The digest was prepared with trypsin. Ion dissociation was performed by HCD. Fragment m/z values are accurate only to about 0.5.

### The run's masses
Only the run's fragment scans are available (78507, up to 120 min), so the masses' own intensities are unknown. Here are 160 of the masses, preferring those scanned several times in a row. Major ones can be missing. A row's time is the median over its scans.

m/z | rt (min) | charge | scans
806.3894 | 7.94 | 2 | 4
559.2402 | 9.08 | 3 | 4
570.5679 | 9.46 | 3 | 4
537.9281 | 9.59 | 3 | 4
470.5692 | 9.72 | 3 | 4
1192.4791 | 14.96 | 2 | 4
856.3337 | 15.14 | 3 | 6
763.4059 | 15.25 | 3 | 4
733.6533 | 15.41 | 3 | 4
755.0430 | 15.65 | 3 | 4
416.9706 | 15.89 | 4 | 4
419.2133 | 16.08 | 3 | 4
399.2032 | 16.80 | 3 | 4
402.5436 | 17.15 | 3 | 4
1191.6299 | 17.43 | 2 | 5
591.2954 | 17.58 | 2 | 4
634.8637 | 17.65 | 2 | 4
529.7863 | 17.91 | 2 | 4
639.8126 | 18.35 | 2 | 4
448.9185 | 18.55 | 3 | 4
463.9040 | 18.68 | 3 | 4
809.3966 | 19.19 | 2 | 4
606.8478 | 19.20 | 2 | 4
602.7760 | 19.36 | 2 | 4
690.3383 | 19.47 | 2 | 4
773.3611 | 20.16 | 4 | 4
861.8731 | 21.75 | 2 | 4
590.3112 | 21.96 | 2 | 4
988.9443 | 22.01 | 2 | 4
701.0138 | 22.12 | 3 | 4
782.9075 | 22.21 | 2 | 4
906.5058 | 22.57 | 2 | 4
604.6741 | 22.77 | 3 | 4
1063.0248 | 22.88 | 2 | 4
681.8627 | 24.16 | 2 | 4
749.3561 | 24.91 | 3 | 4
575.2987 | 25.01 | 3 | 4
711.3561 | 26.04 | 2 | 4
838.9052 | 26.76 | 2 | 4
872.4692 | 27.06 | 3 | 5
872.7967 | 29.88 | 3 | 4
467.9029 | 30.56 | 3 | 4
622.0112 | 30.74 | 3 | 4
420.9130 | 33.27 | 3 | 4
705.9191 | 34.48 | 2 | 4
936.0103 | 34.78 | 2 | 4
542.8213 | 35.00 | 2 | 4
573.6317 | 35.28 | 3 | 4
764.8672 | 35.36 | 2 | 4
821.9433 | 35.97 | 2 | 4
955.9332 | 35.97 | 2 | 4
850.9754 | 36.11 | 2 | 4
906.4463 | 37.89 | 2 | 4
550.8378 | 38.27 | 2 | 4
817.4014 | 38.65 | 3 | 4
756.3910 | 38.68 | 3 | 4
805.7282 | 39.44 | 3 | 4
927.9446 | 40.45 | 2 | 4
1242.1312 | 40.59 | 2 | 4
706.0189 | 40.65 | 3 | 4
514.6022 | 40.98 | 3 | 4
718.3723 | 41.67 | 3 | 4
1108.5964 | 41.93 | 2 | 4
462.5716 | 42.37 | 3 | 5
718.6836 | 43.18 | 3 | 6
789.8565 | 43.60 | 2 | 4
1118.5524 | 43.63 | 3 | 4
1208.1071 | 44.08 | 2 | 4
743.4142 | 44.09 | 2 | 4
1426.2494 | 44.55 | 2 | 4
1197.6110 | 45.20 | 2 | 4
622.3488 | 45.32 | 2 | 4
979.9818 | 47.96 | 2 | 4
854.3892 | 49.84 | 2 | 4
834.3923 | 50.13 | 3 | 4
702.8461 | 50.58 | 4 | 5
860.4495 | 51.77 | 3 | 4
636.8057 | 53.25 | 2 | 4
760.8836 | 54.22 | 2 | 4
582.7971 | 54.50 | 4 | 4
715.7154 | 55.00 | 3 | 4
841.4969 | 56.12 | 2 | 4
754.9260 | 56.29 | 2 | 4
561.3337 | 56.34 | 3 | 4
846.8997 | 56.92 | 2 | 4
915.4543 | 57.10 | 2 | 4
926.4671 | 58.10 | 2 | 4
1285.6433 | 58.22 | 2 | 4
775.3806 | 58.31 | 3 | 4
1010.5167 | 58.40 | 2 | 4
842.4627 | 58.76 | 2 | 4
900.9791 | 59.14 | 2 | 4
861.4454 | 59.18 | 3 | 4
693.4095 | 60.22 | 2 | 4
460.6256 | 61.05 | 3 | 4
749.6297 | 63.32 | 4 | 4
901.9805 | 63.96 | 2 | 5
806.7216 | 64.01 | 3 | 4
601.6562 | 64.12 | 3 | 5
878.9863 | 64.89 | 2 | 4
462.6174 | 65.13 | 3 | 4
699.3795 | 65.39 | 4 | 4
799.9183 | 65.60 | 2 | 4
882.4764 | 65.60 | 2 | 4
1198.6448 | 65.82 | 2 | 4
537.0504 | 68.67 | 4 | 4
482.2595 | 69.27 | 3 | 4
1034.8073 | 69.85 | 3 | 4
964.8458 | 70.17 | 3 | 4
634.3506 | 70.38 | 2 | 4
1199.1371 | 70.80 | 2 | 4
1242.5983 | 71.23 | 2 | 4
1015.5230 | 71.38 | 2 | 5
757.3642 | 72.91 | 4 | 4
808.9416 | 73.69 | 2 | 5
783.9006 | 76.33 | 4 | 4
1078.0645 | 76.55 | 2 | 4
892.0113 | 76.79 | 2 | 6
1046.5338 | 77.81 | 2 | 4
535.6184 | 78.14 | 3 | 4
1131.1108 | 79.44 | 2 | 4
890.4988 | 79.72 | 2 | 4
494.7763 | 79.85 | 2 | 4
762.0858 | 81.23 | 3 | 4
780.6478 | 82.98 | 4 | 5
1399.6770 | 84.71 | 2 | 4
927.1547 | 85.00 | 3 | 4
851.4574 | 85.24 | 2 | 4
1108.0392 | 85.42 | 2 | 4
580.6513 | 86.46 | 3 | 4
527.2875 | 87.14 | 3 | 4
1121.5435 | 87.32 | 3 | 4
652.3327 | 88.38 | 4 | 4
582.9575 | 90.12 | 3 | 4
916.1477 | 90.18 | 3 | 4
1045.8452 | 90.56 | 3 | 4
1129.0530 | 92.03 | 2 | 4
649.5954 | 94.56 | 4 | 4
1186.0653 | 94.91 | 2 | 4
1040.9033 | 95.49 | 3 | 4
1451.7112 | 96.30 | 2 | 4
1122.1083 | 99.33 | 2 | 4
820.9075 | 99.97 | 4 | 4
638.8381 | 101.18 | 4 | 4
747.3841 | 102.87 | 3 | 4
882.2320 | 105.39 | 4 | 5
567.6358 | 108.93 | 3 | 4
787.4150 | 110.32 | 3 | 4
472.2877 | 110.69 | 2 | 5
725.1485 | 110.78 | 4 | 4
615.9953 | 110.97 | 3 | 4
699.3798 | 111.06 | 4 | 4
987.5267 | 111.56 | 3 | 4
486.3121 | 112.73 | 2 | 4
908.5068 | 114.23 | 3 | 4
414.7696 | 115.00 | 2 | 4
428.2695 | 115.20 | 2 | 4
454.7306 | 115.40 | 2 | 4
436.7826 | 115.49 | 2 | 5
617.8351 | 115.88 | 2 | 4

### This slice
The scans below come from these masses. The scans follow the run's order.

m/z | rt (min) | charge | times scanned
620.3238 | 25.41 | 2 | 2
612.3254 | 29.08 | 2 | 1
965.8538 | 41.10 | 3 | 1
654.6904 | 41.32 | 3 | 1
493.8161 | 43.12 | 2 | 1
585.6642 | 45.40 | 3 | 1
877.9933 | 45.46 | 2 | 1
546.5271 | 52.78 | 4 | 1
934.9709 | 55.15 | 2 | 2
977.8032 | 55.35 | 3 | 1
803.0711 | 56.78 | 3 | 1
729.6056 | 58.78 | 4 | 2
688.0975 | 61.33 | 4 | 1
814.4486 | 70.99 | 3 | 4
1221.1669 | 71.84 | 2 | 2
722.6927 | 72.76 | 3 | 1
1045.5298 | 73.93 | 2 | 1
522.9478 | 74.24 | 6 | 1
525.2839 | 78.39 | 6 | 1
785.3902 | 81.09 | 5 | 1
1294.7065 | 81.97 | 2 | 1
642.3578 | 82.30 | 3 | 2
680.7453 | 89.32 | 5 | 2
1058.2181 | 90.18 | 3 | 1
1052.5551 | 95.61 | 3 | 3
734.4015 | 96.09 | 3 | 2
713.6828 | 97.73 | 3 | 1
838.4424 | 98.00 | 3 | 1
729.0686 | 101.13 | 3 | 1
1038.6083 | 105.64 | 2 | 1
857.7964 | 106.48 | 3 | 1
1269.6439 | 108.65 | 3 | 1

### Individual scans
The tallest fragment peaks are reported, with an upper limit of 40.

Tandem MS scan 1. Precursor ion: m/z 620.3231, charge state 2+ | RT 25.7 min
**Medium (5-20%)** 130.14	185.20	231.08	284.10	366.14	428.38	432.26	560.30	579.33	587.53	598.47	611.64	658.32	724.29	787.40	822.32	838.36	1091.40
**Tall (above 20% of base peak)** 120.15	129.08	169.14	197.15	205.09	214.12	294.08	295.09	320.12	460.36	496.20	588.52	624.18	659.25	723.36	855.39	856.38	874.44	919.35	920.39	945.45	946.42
Ions assigned: 432.26 is y3+, 658.32 is y5+, 787.40 is y6+, 874.44 is y7+, 945.45 is y8+, 295.09 is b2+, 366.14 is b3+, 129.08 is y1-H2O+, 946.42 is y8+ isotope
Assignment: FM[+15.9949]ASEIIREK
Confidence: 0.99

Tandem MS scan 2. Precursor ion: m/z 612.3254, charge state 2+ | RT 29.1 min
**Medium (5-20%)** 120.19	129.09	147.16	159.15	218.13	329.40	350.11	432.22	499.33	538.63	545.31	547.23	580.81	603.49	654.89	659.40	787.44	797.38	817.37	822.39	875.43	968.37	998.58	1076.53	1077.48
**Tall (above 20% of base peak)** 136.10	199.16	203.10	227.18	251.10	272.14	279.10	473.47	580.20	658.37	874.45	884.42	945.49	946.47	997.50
Relative to scan 1, the neutral mass is about 16.00 Da lighter. The peaks in common include that scan's y3+, y5+, y6+, y7+ and y8+. Shifted by that mass: scan 1's b2+ to 279.10, b3+ to 350.11.
Ions assigned: 147.16 is y1+, 432.22 is y3+, 545.31 is y4+, 658.37 is y5+, 787.44 is y6+, 874.45 is y7+, 945.49 is y8+, 473.47 is y8++, 1076.53 is y9+, 279.10 is b2+, 350.11 is b3+, 129.09 is y1-H2O+, 251.10 is a2+, 603.49 is precursor-H2O++, 659.40 is y5+ isotope, 875.43 is y7+ isotope, 946.47 is y8+ isotope
Assignment: FMASEIIREK
Confidence: 0.99

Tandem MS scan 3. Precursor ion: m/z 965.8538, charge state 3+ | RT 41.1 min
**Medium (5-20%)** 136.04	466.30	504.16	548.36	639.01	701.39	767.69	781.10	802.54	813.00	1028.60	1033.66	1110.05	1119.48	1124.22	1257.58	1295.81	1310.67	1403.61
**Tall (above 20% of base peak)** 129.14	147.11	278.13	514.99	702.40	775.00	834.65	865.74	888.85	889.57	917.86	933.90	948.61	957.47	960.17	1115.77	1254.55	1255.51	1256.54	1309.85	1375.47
Ions assigned: 147.11 is y1+, 278.13 is y2+, 1119.48 is y11+, 1028.60 is b9+, 514.99 is b9++, 767.69 is b14++, 888.85 is b17++, 917.86 is b18++, 1124.22 is b22++, 1309.85 is b26++, 1375.47 is b27++, 129.14 is y1-H2O+, 960.17 is precursor-H2O+++
Assignment: TTIVSVRRN[+0.9840]GHVVIAGDGQATLGNTVMK
Confidence: 0.55

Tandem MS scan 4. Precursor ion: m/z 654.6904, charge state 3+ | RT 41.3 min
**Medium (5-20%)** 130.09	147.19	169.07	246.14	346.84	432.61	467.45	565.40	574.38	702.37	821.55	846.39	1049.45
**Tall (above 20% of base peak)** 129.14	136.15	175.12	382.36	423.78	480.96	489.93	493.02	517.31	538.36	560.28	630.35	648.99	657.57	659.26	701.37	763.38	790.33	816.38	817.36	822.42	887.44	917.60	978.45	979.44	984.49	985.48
Ions assigned: 175.12 is y1+, 517.31 is y5+, 630.35 is y6+, 701.37 is y7+, 816.38 is y8+, 887.44 is y9+, 984.49 is y10+, 493.02 is y10++, 346.84 is b6++, 763.38 is b7+, 382.36 is b7++, 432.61 is b8++, 978.45 is b9+, 489.93 is b9++, 538.36 is b10++, 846.39 is b8-H2O+, 648.99 is precursor-H2O+++, 702.37 is y7+ isotope, 817.36 is y8+ isotope, 979.44 is b9+ isotope, 985.48 is y10+ isotope
Assignment: HRDLLGATNPAN[+0.9840]ALAGTLR
Confidence: 0.95

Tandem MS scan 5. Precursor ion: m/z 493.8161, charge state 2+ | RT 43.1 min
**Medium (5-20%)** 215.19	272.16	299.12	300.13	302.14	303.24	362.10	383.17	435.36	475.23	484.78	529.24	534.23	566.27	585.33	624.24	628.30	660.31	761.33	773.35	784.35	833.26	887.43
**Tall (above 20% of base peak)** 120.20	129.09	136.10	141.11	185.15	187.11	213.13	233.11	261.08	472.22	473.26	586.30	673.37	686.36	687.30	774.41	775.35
Ions assigned: 303.24 is y3+, 473.26 is y5+, 586.30 is y6+, 673.37 is y7+, 774.41 is y8+, 887.43 is y9+, 213.13 is b2+, 129.09 is y1-H2O+, 435.36 is y9-H2O++, 383.17 is b4-H2O+, 185.15 is a2+, 484.78 is precursor-H2O++, 775.35 is y8+ isotope
Assignment: VLTSLGLGVK
Confidence: 0.99

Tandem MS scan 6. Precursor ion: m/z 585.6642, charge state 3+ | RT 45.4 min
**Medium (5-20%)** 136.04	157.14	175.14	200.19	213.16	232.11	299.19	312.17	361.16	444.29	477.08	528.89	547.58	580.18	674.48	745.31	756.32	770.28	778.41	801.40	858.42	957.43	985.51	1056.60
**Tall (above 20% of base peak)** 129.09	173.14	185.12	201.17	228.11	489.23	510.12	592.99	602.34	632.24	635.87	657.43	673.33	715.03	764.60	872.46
Ions assigned: 175.14 is y1+, 232.11 is y2+, 361.16 is y3+, 489.23 is y4+, 602.34 is y5+, 673.33 is y6+, 801.40 is y7+, 872.46 is y8+, 985.51 is y9+, 1056.60 is y10+, 528.89 is y10++, 592.99 is y11++, 657.43 is y12++, 715.03 is y13++, 764.60 is y14++, 510.12 is y14+++, 228.11 is b3+, 770.28 is b8+, 157.14 is y1-H2O+, 200.19 is a3+, 299.19 is a4+, 674.48 is y6+ isotope
Assignment: GGLVDEKALAQALKEGR
Confidence: 0.99

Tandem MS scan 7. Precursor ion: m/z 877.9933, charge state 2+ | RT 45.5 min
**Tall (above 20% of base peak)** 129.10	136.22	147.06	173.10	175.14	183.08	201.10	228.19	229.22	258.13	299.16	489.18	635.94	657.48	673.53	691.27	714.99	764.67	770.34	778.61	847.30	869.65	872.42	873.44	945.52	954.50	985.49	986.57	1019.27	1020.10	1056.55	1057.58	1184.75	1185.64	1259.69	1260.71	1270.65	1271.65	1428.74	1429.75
The same neutral mass as scan 6, at another charge and at about the same time. The peaks in common include scan 6's y4+, y6+, y8+, y9+, y10+, y12++, y13++ and y14++.
Ions assigned: 175.14 is y1+, 489.18 is y4+, 673.53 is y6+, 872.42 is y8+, 985.49 is y9+, 1056.55 is y10+, 1184.75 is y11+, 657.48 is y12++, 1428.74 is y13+, 714.99 is y13++, 764.67 is y14++, 228.19 is b3+, 770.34 is b8+, 954.50 is b10+, 299.16 is a4+, 873.44 is y8+ isotope, 986.57 is y9+ isotope, 1057.58 is y10+ isotope, 1429.75 is y13+ isotope
Assignment: GGLVDEKALAQALKEGR
Confidence: 0.99

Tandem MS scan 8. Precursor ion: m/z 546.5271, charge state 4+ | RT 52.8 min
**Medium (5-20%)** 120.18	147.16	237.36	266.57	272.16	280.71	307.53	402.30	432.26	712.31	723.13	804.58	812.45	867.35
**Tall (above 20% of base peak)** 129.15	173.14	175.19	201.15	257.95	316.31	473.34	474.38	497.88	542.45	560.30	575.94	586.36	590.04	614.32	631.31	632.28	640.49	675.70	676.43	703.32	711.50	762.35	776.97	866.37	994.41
Ions assigned: 147.16 is y1+, 703.32 is y6+, 866.37 is y7+, 994.41 is y8+, 497.88 is y8++, 575.94 is y10++, 640.49 is y11++, 675.70 is y12++, 711.50 is y13++, 776.97 is y14++, 812.45 is y15++, 432.26 is b3+, 560.30 is b4+, 280.71 is b4++, 631.31 is b5+, 316.31 is b5++, 762.35 is b6+, 129.15 is y1-H2O+, 201.15 is y2-NH3+, 614.32 is b5-NH3+, 586.36 is b11-H2O++, 120.18 is imm(F), 632.28 is b5+ isotope, 867.35 is y7+ isotope
Assignment: QRFQAMAAEGVKYLEENAK
Confidence: 0.95

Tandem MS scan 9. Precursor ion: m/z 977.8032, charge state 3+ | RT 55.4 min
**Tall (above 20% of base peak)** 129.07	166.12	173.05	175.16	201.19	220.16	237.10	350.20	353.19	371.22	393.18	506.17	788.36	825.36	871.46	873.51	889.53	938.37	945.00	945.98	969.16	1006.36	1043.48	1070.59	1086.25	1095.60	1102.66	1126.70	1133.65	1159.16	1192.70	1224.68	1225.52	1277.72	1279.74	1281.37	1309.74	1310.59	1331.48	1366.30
Ions assigned: 1102.66 is y19++, 1159.16 is y20++, 1224.68 is y21++, 1281.37 is y22++, 1309.74 is y23++, 1366.30 is y24++, 201.19 is b2+, 371.22 is b4+, 1133.65 is b21++, 129.07 is y1-H2O+, 353.19 is b4-H2O+, 173.05 is a2+, 873.51 is y23+++ or y7-H2O+
Assignment: SIIGLMIESNIHEGN[+0.9840]QSSEQPRSEM[+15.9949]K
Confidence: 0.40
Lower-ranked matches: SIIGLMIESNIHEGNQ[+0.9840]SSEQPRSEM[+15.9949]K (0.15); SIIGLMIESNIHEGNQSSEQ[+0.9840]PRSEM[+15.9949]K (0.10); SIIGLMIESN[+0.9840]IHEGNQSSEQPRSEM[+15.9949]K (0.10)
The doubt is over which residue is modified.

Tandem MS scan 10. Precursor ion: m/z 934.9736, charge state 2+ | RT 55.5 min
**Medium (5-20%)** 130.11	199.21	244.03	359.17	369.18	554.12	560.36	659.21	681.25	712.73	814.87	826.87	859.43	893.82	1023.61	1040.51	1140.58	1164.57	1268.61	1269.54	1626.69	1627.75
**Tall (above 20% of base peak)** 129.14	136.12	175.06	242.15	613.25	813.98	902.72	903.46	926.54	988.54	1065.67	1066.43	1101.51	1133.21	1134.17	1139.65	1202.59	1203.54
Ions assigned: 560.36 is y5+, 659.21 is y6+, 859.43 is y8+, 988.54 is y9+, 1101.51 is y10+, 1202.59 is y11+, 554.12 is b4+, 1139.65 is b9+, 129.14 is y1-H2O+, 1140.58 is b9+ isotope, 1203.54 is y11+ isotope
Assignment: YNM[+15.9949]ELTLEEAVRGVTK
Confidence: 0.99

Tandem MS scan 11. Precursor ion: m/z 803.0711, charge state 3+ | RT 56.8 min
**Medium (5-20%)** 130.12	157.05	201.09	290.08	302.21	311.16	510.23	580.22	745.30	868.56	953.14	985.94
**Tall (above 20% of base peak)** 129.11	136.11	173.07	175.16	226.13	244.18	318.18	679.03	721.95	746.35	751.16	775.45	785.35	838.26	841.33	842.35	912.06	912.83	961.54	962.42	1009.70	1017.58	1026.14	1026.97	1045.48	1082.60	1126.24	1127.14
Ions assigned: 175.16 is y1+, 290.08 is y2+, 510.23 is y4+, 838.26 is y7+, 868.56 is y14++, 912.06 is y15++, 961.54 is y16++, 1026.14 is y17++, 1082.60 is y18++, 1126.24 is y19++, 751.16 is y19+++, 157.05 is b2+, 244.18 is b3+, 785.35 is b14++, 226.13 is b3-H2O+, 129.11 is a2+, 745.30 is b20+++ or y19-H2O+++, 136.11 is imm(Y)
Assignment: GVSLEVSQEARNWLAEKGYDR
Confidence: 0.99

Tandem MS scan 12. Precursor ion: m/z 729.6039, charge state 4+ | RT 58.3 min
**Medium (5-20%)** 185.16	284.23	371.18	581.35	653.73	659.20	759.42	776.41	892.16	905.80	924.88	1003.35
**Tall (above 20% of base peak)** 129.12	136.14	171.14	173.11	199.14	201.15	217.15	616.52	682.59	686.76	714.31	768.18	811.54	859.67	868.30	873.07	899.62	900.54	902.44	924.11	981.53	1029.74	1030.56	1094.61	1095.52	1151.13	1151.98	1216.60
Ions assigned: 653.73 is y11++, 873.07 is y15++, 1029.74 is y18++, 1094.61 is y19++, 1151.13 is y20++, 768.18 is y20+++, 1216.60 is y21++, 811.54 is y21+++, 868.30 is y23+++, 905.80 is y24+++, 201.15 is b2+, 371.18 is b4+, 924.11 is b25+++, 129.12 is y1-H2O+, 173.11 is a2+
Assignment: SIIGLMIESNIHEGN[+0.9840]QSSEQPRSEMK
Confidence: 0.60
Lower-ranked matches: SIIGLMIESN[+0.9840]IHEGNQSSEQPRSEMK (0.10); SIIGLMIESNIHEGNQ[+0.9840]SSEQPRSEMK (0.05)
The doubt is over which residue is modified.

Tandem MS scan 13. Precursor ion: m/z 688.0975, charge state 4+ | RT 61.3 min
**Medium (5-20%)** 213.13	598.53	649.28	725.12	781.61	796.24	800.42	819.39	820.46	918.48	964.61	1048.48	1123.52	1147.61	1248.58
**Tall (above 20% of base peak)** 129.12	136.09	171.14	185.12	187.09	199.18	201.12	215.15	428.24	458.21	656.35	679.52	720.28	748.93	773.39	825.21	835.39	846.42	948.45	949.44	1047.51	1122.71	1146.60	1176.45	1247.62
Ions assigned: no assignments
Assignment: no reliable match

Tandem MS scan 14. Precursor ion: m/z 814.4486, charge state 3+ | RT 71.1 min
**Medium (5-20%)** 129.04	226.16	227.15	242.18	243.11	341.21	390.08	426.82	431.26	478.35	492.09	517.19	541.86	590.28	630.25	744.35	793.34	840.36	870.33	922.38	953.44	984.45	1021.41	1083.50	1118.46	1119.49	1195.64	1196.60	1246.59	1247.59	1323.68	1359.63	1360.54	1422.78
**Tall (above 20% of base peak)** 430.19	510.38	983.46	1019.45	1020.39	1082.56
Ions assigned: 430.19 is y4+, 517.19 is y5+, 630.25 is y6+, 793.34 is y7+, 922.38 is y8+, 1019.45 is y9+, 510.38 is y9++, 1118.46 is y10+, 1246.59 is y11+, 1359.63 is y12+, 243.11 is b2+, 870.33 is b9+, 983.46 is b10+, 492.09 is b10++, 1082.56 is b11+, 541.86 is b11++, 1195.64 is b12+, 1323.68 is b13+, 1422.78 is b14+, 129.04 is y1-H2O+, 226.16 is b2-NH3+, 426.82 is b9-H2O++, 431.26 is y4+ isotope, 984.45 is b10+ isotope, 1020.39 is y9+ isotope, 1196.60 is b12+ isotope, 1247.59 is y11+ isotope, 1360.54 is y12+ isotope
Assignment: NKPATLSTGLVIQVPEYLSPGEK
Confidence: 0.99

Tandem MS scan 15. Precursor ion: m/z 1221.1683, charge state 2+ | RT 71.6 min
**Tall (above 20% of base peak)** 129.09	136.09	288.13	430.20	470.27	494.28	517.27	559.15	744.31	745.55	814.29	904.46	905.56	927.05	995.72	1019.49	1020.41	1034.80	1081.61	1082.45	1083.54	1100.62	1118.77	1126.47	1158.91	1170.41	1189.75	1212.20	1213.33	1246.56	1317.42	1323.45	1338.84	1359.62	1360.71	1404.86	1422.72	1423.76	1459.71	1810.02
The same neutral mass as scan 14, at another charge. The peaks in common include that scan's b14+, y4+, y5+, y9+, y11+ and y12+.
Ions assigned: 430.20 is y4+, 517.27 is y5+, 1019.49 is y9+, 1246.56 is y11+, 1359.62 is y12+, 1422.72 is b14+, 129.09 is y1-H2O+, 904.46 is y8-H2O+, 494.28 is b5-H2O+, 1404.86 is b14-H2O+, 1212.20 is precursor-H2O++, 136.09 is imm(Y), 1360.71 is y12+ isotope, 1423.76 is b14+ isotope
Assignment: NKPATLSTGLVIQVPEYLSPGEK
Confidence: 0.90

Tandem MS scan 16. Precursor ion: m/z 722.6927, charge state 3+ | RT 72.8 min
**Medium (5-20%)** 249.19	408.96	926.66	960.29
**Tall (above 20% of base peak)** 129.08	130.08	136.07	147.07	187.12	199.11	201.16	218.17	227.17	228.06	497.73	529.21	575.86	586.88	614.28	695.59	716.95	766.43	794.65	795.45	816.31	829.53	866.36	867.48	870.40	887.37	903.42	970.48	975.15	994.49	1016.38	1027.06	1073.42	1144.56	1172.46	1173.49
Relative to scan 8, the neutral mass is about 17.02 Da lighter. Shared peaks include scan 8's y1+, y7+, y8+, y8++ and y10++. Moved by the same mass: that scan's b5+ to 614.28.
Ions assigned: 147.07 is y1+, 218.17 is y2+, 866.36 is y7+, 994.49 is y8+, 497.73 is y8++, 575.86 is y10++, 614.28 is b5+, 816.31 is b7+, 408.96 is b7++, 887.37 is b8+, 1016.38 is b9+, 1073.42 is b10+, 1172.46 is b11+, 586.88 is b11++, 975.15 is b17++, 129.08 is y1-H2O+, 201.16 is y2-NH3+, 716.95 is precursor-H2O+++, 136.07 is imm(Y), 867.48 is y7+ isotope, 1173.49 is b11+ isotope
Assignment: [-17.0265]-QRFQAMAAEGVKYLEENAK
Confidence: 0.99

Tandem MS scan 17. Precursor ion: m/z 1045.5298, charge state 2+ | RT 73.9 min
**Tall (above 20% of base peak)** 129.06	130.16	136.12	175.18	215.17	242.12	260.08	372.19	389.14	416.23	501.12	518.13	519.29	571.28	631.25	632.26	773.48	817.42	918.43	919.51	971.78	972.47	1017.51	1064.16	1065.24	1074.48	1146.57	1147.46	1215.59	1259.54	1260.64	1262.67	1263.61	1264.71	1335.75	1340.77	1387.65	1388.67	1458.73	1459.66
Ions assigned: 260.08 is y2+, 389.14 is y3+, 518.13 is y4+, 631.25 is y5+, 1259.54 is b11+, 1388.67 is b12+, 972.47 is b17++, 129.06 is y1-H2O+, 242.12 is y2-H2O+, 501.12 is y4-NH3+, 571.28 is y10-H2O++ or y10-NH3++, 1260.64 is b11+ isotope
Assignment: DAIRSM[+15.9949]LEAQQEALEELK
Confidence: 0.90
Lower-ranked matches: MQEEIAQLEVTGESGAGLVK at M+1 (0.05)
The evidence is split between these peptides.

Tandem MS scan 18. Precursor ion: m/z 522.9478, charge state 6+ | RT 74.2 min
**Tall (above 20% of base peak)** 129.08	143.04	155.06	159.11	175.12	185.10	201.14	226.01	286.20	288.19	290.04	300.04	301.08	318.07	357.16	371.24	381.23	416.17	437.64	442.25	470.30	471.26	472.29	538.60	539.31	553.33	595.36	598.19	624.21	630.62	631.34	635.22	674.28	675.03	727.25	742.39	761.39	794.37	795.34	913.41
Ions assigned: 175.12 is y1+, 288.19 is y2+, 416.17 is y3+, 553.33 is y4+, 761.39 is y6+, 286.20 is b3+, 357.16 is b4+, 470.30 is b5+, 143.04 is a2+
Assignment: VADALANAAGHLDDLPGALSALSDLHAHKLR
Confidence: 0.99

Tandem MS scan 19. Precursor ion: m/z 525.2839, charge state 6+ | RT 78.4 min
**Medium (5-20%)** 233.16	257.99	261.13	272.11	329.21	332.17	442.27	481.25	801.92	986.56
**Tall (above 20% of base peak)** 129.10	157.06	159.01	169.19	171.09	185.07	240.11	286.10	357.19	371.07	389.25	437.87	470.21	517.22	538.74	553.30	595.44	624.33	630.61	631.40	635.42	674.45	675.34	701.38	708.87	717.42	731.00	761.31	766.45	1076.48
Ions assigned: no assignments
Assignment: no peptide assigned

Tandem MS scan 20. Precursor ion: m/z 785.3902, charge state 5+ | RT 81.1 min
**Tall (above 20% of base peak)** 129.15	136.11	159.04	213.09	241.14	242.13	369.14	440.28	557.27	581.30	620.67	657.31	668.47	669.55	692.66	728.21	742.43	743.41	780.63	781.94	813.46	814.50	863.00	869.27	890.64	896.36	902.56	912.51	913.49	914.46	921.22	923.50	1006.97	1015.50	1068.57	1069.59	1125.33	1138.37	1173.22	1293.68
Ions assigned: no assignments
Assignment: unidentified

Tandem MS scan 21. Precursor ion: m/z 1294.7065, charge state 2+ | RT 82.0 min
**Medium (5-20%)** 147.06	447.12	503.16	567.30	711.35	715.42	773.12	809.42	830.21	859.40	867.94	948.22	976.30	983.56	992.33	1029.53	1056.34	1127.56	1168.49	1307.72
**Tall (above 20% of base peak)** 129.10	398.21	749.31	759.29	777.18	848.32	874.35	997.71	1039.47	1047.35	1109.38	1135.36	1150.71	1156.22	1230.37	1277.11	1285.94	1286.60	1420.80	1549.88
Ions assigned: 147.06 is y1+, 567.30 is y5+, 711.35 is y7+, 1039.47 is y10+, 1168.49 is y11+, 809.42 is b7+, 1307.72 is b11+, 1420.80 is b12+, 1549.88 is b13+, 129.10 is y1-H2O+, 1285.94 is precursor-H2O++, 1286.60 is precursor-NH3++
Assignment: QALRQLVEQQILESIQGSGTYVK
Confidence: 0.90

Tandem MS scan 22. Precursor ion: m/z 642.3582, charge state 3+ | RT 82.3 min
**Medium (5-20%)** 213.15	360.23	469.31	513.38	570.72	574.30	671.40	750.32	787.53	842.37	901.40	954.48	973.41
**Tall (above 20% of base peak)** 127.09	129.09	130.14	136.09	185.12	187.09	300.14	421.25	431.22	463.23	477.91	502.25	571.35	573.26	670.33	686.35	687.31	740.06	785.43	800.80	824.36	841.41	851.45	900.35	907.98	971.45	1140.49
Ions assigned: 360.23 is y3+, 431.22 is y4+, 502.25 is y5+, 573.26 is y6+, 686.35 is y7+, 785.43 is y8+, 900.35 is y9+, 971.45 is y10+, 300.14 is b5++, 670.33 is b6+, 841.41 is b7+, 421.25 is b7++, 954.48 is b8+, 513.38 is b9++, 1140.49 is b10+, 570.72 is b10++, 824.36 is b7-NH3+, 129.09 is a1+, 477.91 is b8++ or y10-NH3++, 574.30 is y6+ isotope, 842.37 is b7+ isotope, 901.40 is y9+ isotope
Assignment: RAELEAK[+43.0058]LADVLAAANAR
Confidence: 0.90

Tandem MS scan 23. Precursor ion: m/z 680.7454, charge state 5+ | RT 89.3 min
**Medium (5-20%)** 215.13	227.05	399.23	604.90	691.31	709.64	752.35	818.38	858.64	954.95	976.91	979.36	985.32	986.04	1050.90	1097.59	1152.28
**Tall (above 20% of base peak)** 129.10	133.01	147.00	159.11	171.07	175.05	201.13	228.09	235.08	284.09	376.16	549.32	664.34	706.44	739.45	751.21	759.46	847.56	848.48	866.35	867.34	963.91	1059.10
Ions assigned: 175.05 is y1+, 549.32 is y4+, 664.34 is y5+, 751.21 is y6+, 376.16 is y6++, 866.35 is y7+, 604.90 is y10++, 985.32 is y17++, 1059.10 is y18++, 706.44 is y18+++, 1152.28 is y19++, 963.91 is y24+++, 171.07 is b2+, 284.09 is b3+, 1097.59 is b10+, 976.91 is y17-NH3++ or y17-H2O++, 159.11 is imm(W), 752.35 is y6+ isotope, 867.34 is y7+ isotope
Assignment: LGIVKPWN[+0.9840]STWFANTKEFADNLDSDFKVR
Confidence: 0.70
Lower-ranked matches: LGIVKPWNSTWFAN[+0.9840]TKEFADNLDSDFKVR (0.10); LGIVKPWNSTWFANTKEFADN[+0.9840]LDSDFKVR (0.05)
The doubt is over which residue is modified.

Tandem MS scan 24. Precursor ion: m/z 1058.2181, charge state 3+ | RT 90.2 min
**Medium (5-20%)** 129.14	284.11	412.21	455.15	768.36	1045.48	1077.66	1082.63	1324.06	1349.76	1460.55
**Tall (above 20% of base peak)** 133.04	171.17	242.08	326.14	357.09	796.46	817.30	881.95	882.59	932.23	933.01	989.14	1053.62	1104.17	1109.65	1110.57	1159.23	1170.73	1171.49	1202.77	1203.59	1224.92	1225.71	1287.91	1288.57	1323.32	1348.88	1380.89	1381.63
Ions assigned: 1460.55 is y13+, 1109.65 is y20++, 1159.23 is y21++, 1202.77 is y22++, 1287.91 is y24++, 1323.32 is y25++, 882.59 is y25+++, 1380.89 is y26++, 171.17 is b2+, 284.11 is b3+, 412.21 is b4+, 768.36 is b8+, 129.14 is y1-H2O+
Assignment: VALQDAGLSVSDIDDVILVGGQTRM[+15.9949]PMVQK at M+1
Confidence: 0.90

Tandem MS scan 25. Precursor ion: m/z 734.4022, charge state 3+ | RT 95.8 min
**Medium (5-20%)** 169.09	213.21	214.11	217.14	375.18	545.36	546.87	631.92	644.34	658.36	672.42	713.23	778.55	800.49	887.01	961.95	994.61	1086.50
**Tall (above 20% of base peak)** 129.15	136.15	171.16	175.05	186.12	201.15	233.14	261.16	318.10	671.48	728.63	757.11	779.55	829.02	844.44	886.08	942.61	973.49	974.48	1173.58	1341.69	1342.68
Ions assigned: 175.05 is y1+, 545.36 is y4+, 658.36 is y5+, 844.44 is y7+, 973.49 is y8+, 1086.50 is y9+, 1173.58 is y10+, 1341.69 is y12+, 671.48 is y12++, 779.55 is y14++, 886.08 is y16++, 942.61 is y17++, 171.16 is b2+, 318.10 is b3+, 644.34 is b6+, 829.02 is y15++ or b16++, 974.48 is y8+ isotope, 1342.68 is y12+ isotope
Assignment: GLM[+15.9949]LNVTDPASIESVLEKIR
Confidence: 0.99

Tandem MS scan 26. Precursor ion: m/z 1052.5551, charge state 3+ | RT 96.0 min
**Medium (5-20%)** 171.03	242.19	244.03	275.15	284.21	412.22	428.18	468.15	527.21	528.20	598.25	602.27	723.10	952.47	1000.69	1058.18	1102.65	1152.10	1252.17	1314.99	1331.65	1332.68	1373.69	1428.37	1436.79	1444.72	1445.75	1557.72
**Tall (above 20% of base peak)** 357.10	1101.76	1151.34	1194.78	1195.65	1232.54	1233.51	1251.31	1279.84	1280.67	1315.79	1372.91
Ions assigned: 275.15 is y2+, 602.27 is y5+, 1232.54 is y11+, 1331.65 is y12+, 1444.72 is y13+, 723.10 is y13++, 1557.72 is y14+, 1000.69 is y18++, 1058.18 is y19++, 1101.76 is y20++, 1151.34 is y21++, 1194.78 is y22++, 1251.31 is y23++, 1279.84 is y24++, 1314.99 is y25++, 1372.91 is y26++, 1436.79 is y27++, 171.03 is b2+, 284.21 is b3+, 412.22 is b4+, 527.21 is b5+, 598.25 is b6+, 428.18 is b9++, 357.10 is y3-NH3+, 1233.51 is y11+ isotope, 1332.68 is y12+ isotope, 1445.75 is y13+ isotope
Assignment: VALQDAGLSVSDIDDVILVGGQTRMPMVQK
Confidence: 0.99

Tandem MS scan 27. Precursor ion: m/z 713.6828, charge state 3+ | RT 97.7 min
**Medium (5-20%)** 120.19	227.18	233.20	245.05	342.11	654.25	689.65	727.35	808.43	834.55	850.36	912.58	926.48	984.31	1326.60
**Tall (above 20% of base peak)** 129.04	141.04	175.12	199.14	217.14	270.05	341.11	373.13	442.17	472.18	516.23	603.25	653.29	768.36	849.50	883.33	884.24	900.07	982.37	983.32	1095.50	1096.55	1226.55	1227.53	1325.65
Ions assigned: 175.12 is y1+, 516.23 is y4+, 653.29 is y5+, 768.36 is y6+, 883.33 is y7+, 982.37 is y8+, 1095.50 is y9+, 1226.55 is y10+, 1325.65 is y11+, 727.35 is y12++, 849.50 is y14++, 900.07 is y15++, 141.04 is b1+, 270.05 is b2+, 341.11 is b3+, 442.17 is b4+, 926.48 is y16-H2O++, 120.19 is imm(F), 654.25 is y5+ isotope, 884.24 is y7+ isotope, 983.32 is y8+ isotope, 1096.55 is y9+ isotope, 1227.53 is y10+ isotope, 1326.60 is y11+ isotope
Assignment: [+43.0058]-PEATPFQVMIVDDHPLMR
Confidence: 0.85

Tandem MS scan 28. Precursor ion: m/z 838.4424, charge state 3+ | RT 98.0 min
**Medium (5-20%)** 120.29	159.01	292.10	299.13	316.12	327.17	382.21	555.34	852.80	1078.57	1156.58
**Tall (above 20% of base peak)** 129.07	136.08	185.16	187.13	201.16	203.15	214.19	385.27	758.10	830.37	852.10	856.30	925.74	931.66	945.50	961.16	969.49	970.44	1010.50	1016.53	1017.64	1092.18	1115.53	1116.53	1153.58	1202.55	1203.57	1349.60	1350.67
Ions assigned: 203.15 is y2+, 159.01 is b2+, 856.30 is b8+, 969.49 is b9+, 1153.58 is b11+, 925.74 is b17++, 961.16 is b18++, 1010.50 is b19++, 1092.18 is b20++, 1156.58 is b21++, 185.16 is y2-H2O+, 120.29 is imm(F), 136.08 is imm(Y), 970.44 is b9+ isotope
Assignment: ASVYHQAVILALSPFHN[+0.9840]AVYQAL
Confidence: 0.80

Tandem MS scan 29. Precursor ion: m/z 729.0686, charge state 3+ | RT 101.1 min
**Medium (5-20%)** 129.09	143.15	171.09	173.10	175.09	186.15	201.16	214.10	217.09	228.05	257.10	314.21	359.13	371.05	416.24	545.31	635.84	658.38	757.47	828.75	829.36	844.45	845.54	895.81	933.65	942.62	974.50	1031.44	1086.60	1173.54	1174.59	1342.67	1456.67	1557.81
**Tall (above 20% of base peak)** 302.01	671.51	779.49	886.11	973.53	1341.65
Relative to scan 25, this peptide measures about 16.00 Da lighter. Shared peaks include scan 25's y5+, y7+, y8+, y9+, y10+, y14++, y16++ and y17++. Shifted by that mass: scan 25's b3+ to 302.01.
Ions assigned: 175.09 is y1+, 416.24 is y3+, 545.31 is y4+, 658.38 is y5+, 757.47 is y6+, 844.45 is y7+, 973.53 is y8+, 1086.60 is y9+, 1173.54 is y10+, 1456.67 is y13+, 1557.81 is y14+, 779.49 is y14++, 828.75 is y15++, 886.11 is y16++, 942.62 is y17++, 171.09 is b2+, 302.01 is b3+, 933.65 is y17-H2O++, 143.15 is a2+, 671.51 is y12++ or b13++, 1341.65 is b13+ or y12+, 845.54 is y7+ isotope, 974.50 is y8+ isotope, 1174.59 is y10+ isotope
Assignment: GLMLNVTDPASIESVLEKIR
Confidence: 0.99

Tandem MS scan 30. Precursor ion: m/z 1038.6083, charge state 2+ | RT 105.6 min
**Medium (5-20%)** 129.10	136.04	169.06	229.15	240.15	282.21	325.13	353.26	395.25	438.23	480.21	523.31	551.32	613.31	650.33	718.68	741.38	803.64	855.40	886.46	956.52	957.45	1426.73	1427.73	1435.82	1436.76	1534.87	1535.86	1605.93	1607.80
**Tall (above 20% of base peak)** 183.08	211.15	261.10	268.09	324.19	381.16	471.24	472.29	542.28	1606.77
Ions assigned: 261.10 is y2+, 471.24 is y4+, 542.28 is y5+, 1426.73 is y13+, 268.09 is b3+, 381.16 is b4+, 438.23 is b5+, 551.32 is b6+, 650.33 is b7+, 1435.82 is b14+, 1534.87 is b15+, 1605.93 is b16+, 803.64 is b16++, 240.15 is a3+, 353.26 is a4+, 523.31 is a6+, 472.29 is y4+ isotope, 1535.86 is b15+ isotope
Assignment: GLPLGLVTNKPTPFVAPLLE
Confidence: 0.90

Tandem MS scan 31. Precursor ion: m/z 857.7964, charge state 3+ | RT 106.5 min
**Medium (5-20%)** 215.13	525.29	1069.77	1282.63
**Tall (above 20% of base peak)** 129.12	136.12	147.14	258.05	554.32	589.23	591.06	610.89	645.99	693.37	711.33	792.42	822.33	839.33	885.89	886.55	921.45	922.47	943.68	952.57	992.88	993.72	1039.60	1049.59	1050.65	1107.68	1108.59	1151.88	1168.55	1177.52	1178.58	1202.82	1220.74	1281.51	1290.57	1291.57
Against scan 21, the neutral mass is about 17.03 Da lighter. Recurring here: that scan's y1+, y7+, y10+ and y11+. Shifted by that mass: scan 21's b7+ to 792.42, b11+ to 1290.57.
Ions assigned: 147.14 is y1+, 711.33 is y7+, 839.33 is y8+, 952.57 is y9+, 1039.60 is y10+, 1168.55 is y11+, 1281.51 is y12+, 792.42 is b7+, 921.45 is b8+, 1049.59 is b9+, 525.29 is b9++, 1177.52 is b10+, 589.23 is b10++, 1290.57 is b11+, 645.99 is b11++, 129.12 is y1-H2O+, 822.33 is y8-NH3+, 136.12 is imm(Y), 922.47 is b8+ isotope, 1050.65 is b9+ isotope, 1178.58 is b10+ isotope, 1282.63 is y12+ isotope, 1291.57 is b11+ isotope
Assignment: [-17.0265]-QALRQLVEQQILESIQGSGTYVK
Confidence: 0.99

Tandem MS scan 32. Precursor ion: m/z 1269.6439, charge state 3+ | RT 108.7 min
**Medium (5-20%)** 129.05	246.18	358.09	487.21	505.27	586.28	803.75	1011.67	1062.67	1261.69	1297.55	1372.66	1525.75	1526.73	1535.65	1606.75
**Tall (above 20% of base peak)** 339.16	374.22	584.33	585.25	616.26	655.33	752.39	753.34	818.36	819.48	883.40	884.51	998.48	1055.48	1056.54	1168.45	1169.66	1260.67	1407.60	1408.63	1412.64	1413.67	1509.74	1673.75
Ions assigned: 246.18 is y2+, 374.22 is y3+, 487.21 is y4+, 584.33 is y5+, 655.33 is y6+, 752.39 is y7+, 883.40 is y8+, 998.48 is y9+, 1055.48 is y10+, 1168.45 is y11+, 1297.55 is y12+, 1412.64 is y13+, 1525.75 is y14+, 129.05 is b2+, 505.27 is b6+, 1260.67 is b13+, 1407.60 is b14+, 1535.65 is b15+, 1606.75 is b16+, 803.75 is b16++, 1011.67 is b21++, 585.25 is y5+ isotope, 753.34 is y7+ isotope, 884.51 is y8+ isotope, 1056.54 is y10+ isotope, 1261.69 is b13+ isotope, 1408.63 is b14+ isotope, 1413.67 is y13+ isotope, 1526.73 is y14+ isotope
Assignment: GAFTGAVSNREGLFQAAEGGTLFLDEIGDMPAPLQVK
Confidence: 0.99

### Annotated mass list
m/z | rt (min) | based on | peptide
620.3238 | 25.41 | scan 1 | FM[+15.9949]ASEIIREK
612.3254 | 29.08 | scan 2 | FMASEIIREK
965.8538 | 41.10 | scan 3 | TTIVSVRRN[+0.9840]GHVVIAGDGQATLGNTVMK (uncertain)
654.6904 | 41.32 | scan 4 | HRDLLGATNPAN[+0.9840]ALAGTLR
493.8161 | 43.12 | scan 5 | VLTSLGLGVK
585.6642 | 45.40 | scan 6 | GGLVDEKALAQALKEGR
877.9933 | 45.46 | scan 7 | GGLVDEKALAQALKEGR
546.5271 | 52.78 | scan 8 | QRFQAMAAEGVKYLEENAK
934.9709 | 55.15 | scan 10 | YNM[+15.9949]ELTLEEAVRGVTK
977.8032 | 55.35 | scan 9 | SIIGLMIESNIHEGN[+0.9840]QSSEQPRSEM[+15.9949]K (only a guess)
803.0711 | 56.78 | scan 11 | GVSLEVSQEARNWLAEKGYDR
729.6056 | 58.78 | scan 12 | SIIGLMIESNIHEGN[+0.9840]QSSEQPRSEMK (uncertain)
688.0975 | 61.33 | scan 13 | unknown
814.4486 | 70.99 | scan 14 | NKPATLSTGLVIQVPEYLSPGEK
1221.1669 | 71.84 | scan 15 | NKPATLSTGLVIQVPEYLSPGEK
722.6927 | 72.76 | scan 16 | [-17.0265]-QRFQAMAAEGVKYLEENAK
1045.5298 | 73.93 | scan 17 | DAIRSM[+15.9949]LEAQQEALEELK
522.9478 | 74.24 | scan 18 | VADALANAAGHLDDLPGALSALSDLHAHKLR
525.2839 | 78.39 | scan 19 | unknown
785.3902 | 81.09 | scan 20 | unknown
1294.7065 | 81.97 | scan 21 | QALRQLVEQQILESIQGSGTYVK
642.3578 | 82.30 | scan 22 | RAELEAK[+43.0058]LADVLAAANAR
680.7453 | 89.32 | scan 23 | LGIVKPWN[+0.9840]STWFANTKEFADNLDSDFKVR (site uncertain)
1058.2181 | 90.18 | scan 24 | VALQDAGLSVSDIDDVILVGGQTRM[+15.9949]PMVQK at M+1
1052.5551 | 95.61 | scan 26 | VALQDAGLSVSDIDDVILVGGQTRMPMVQK
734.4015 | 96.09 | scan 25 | GLM[+15.9949]LNVTDPASIESVLEKIR
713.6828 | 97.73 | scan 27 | [+43.0058]-PEATPFQVMIVDDHPLMR
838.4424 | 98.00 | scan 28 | ASVYHQAVILALSPFHN[+0.9840]AVYQAL (uncertain)
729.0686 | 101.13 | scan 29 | GLMLNVTDPASIESVLEKIR
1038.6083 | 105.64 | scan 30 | GLPLGLVTNKPTPFVAPLLE
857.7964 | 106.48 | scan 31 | [-17.0265]-QALRQLVEQQILESIQGSGTYVK
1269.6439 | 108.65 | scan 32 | GAFTGAVSNREGLFQAAEGGTLFLDEIGDMPAPLQVK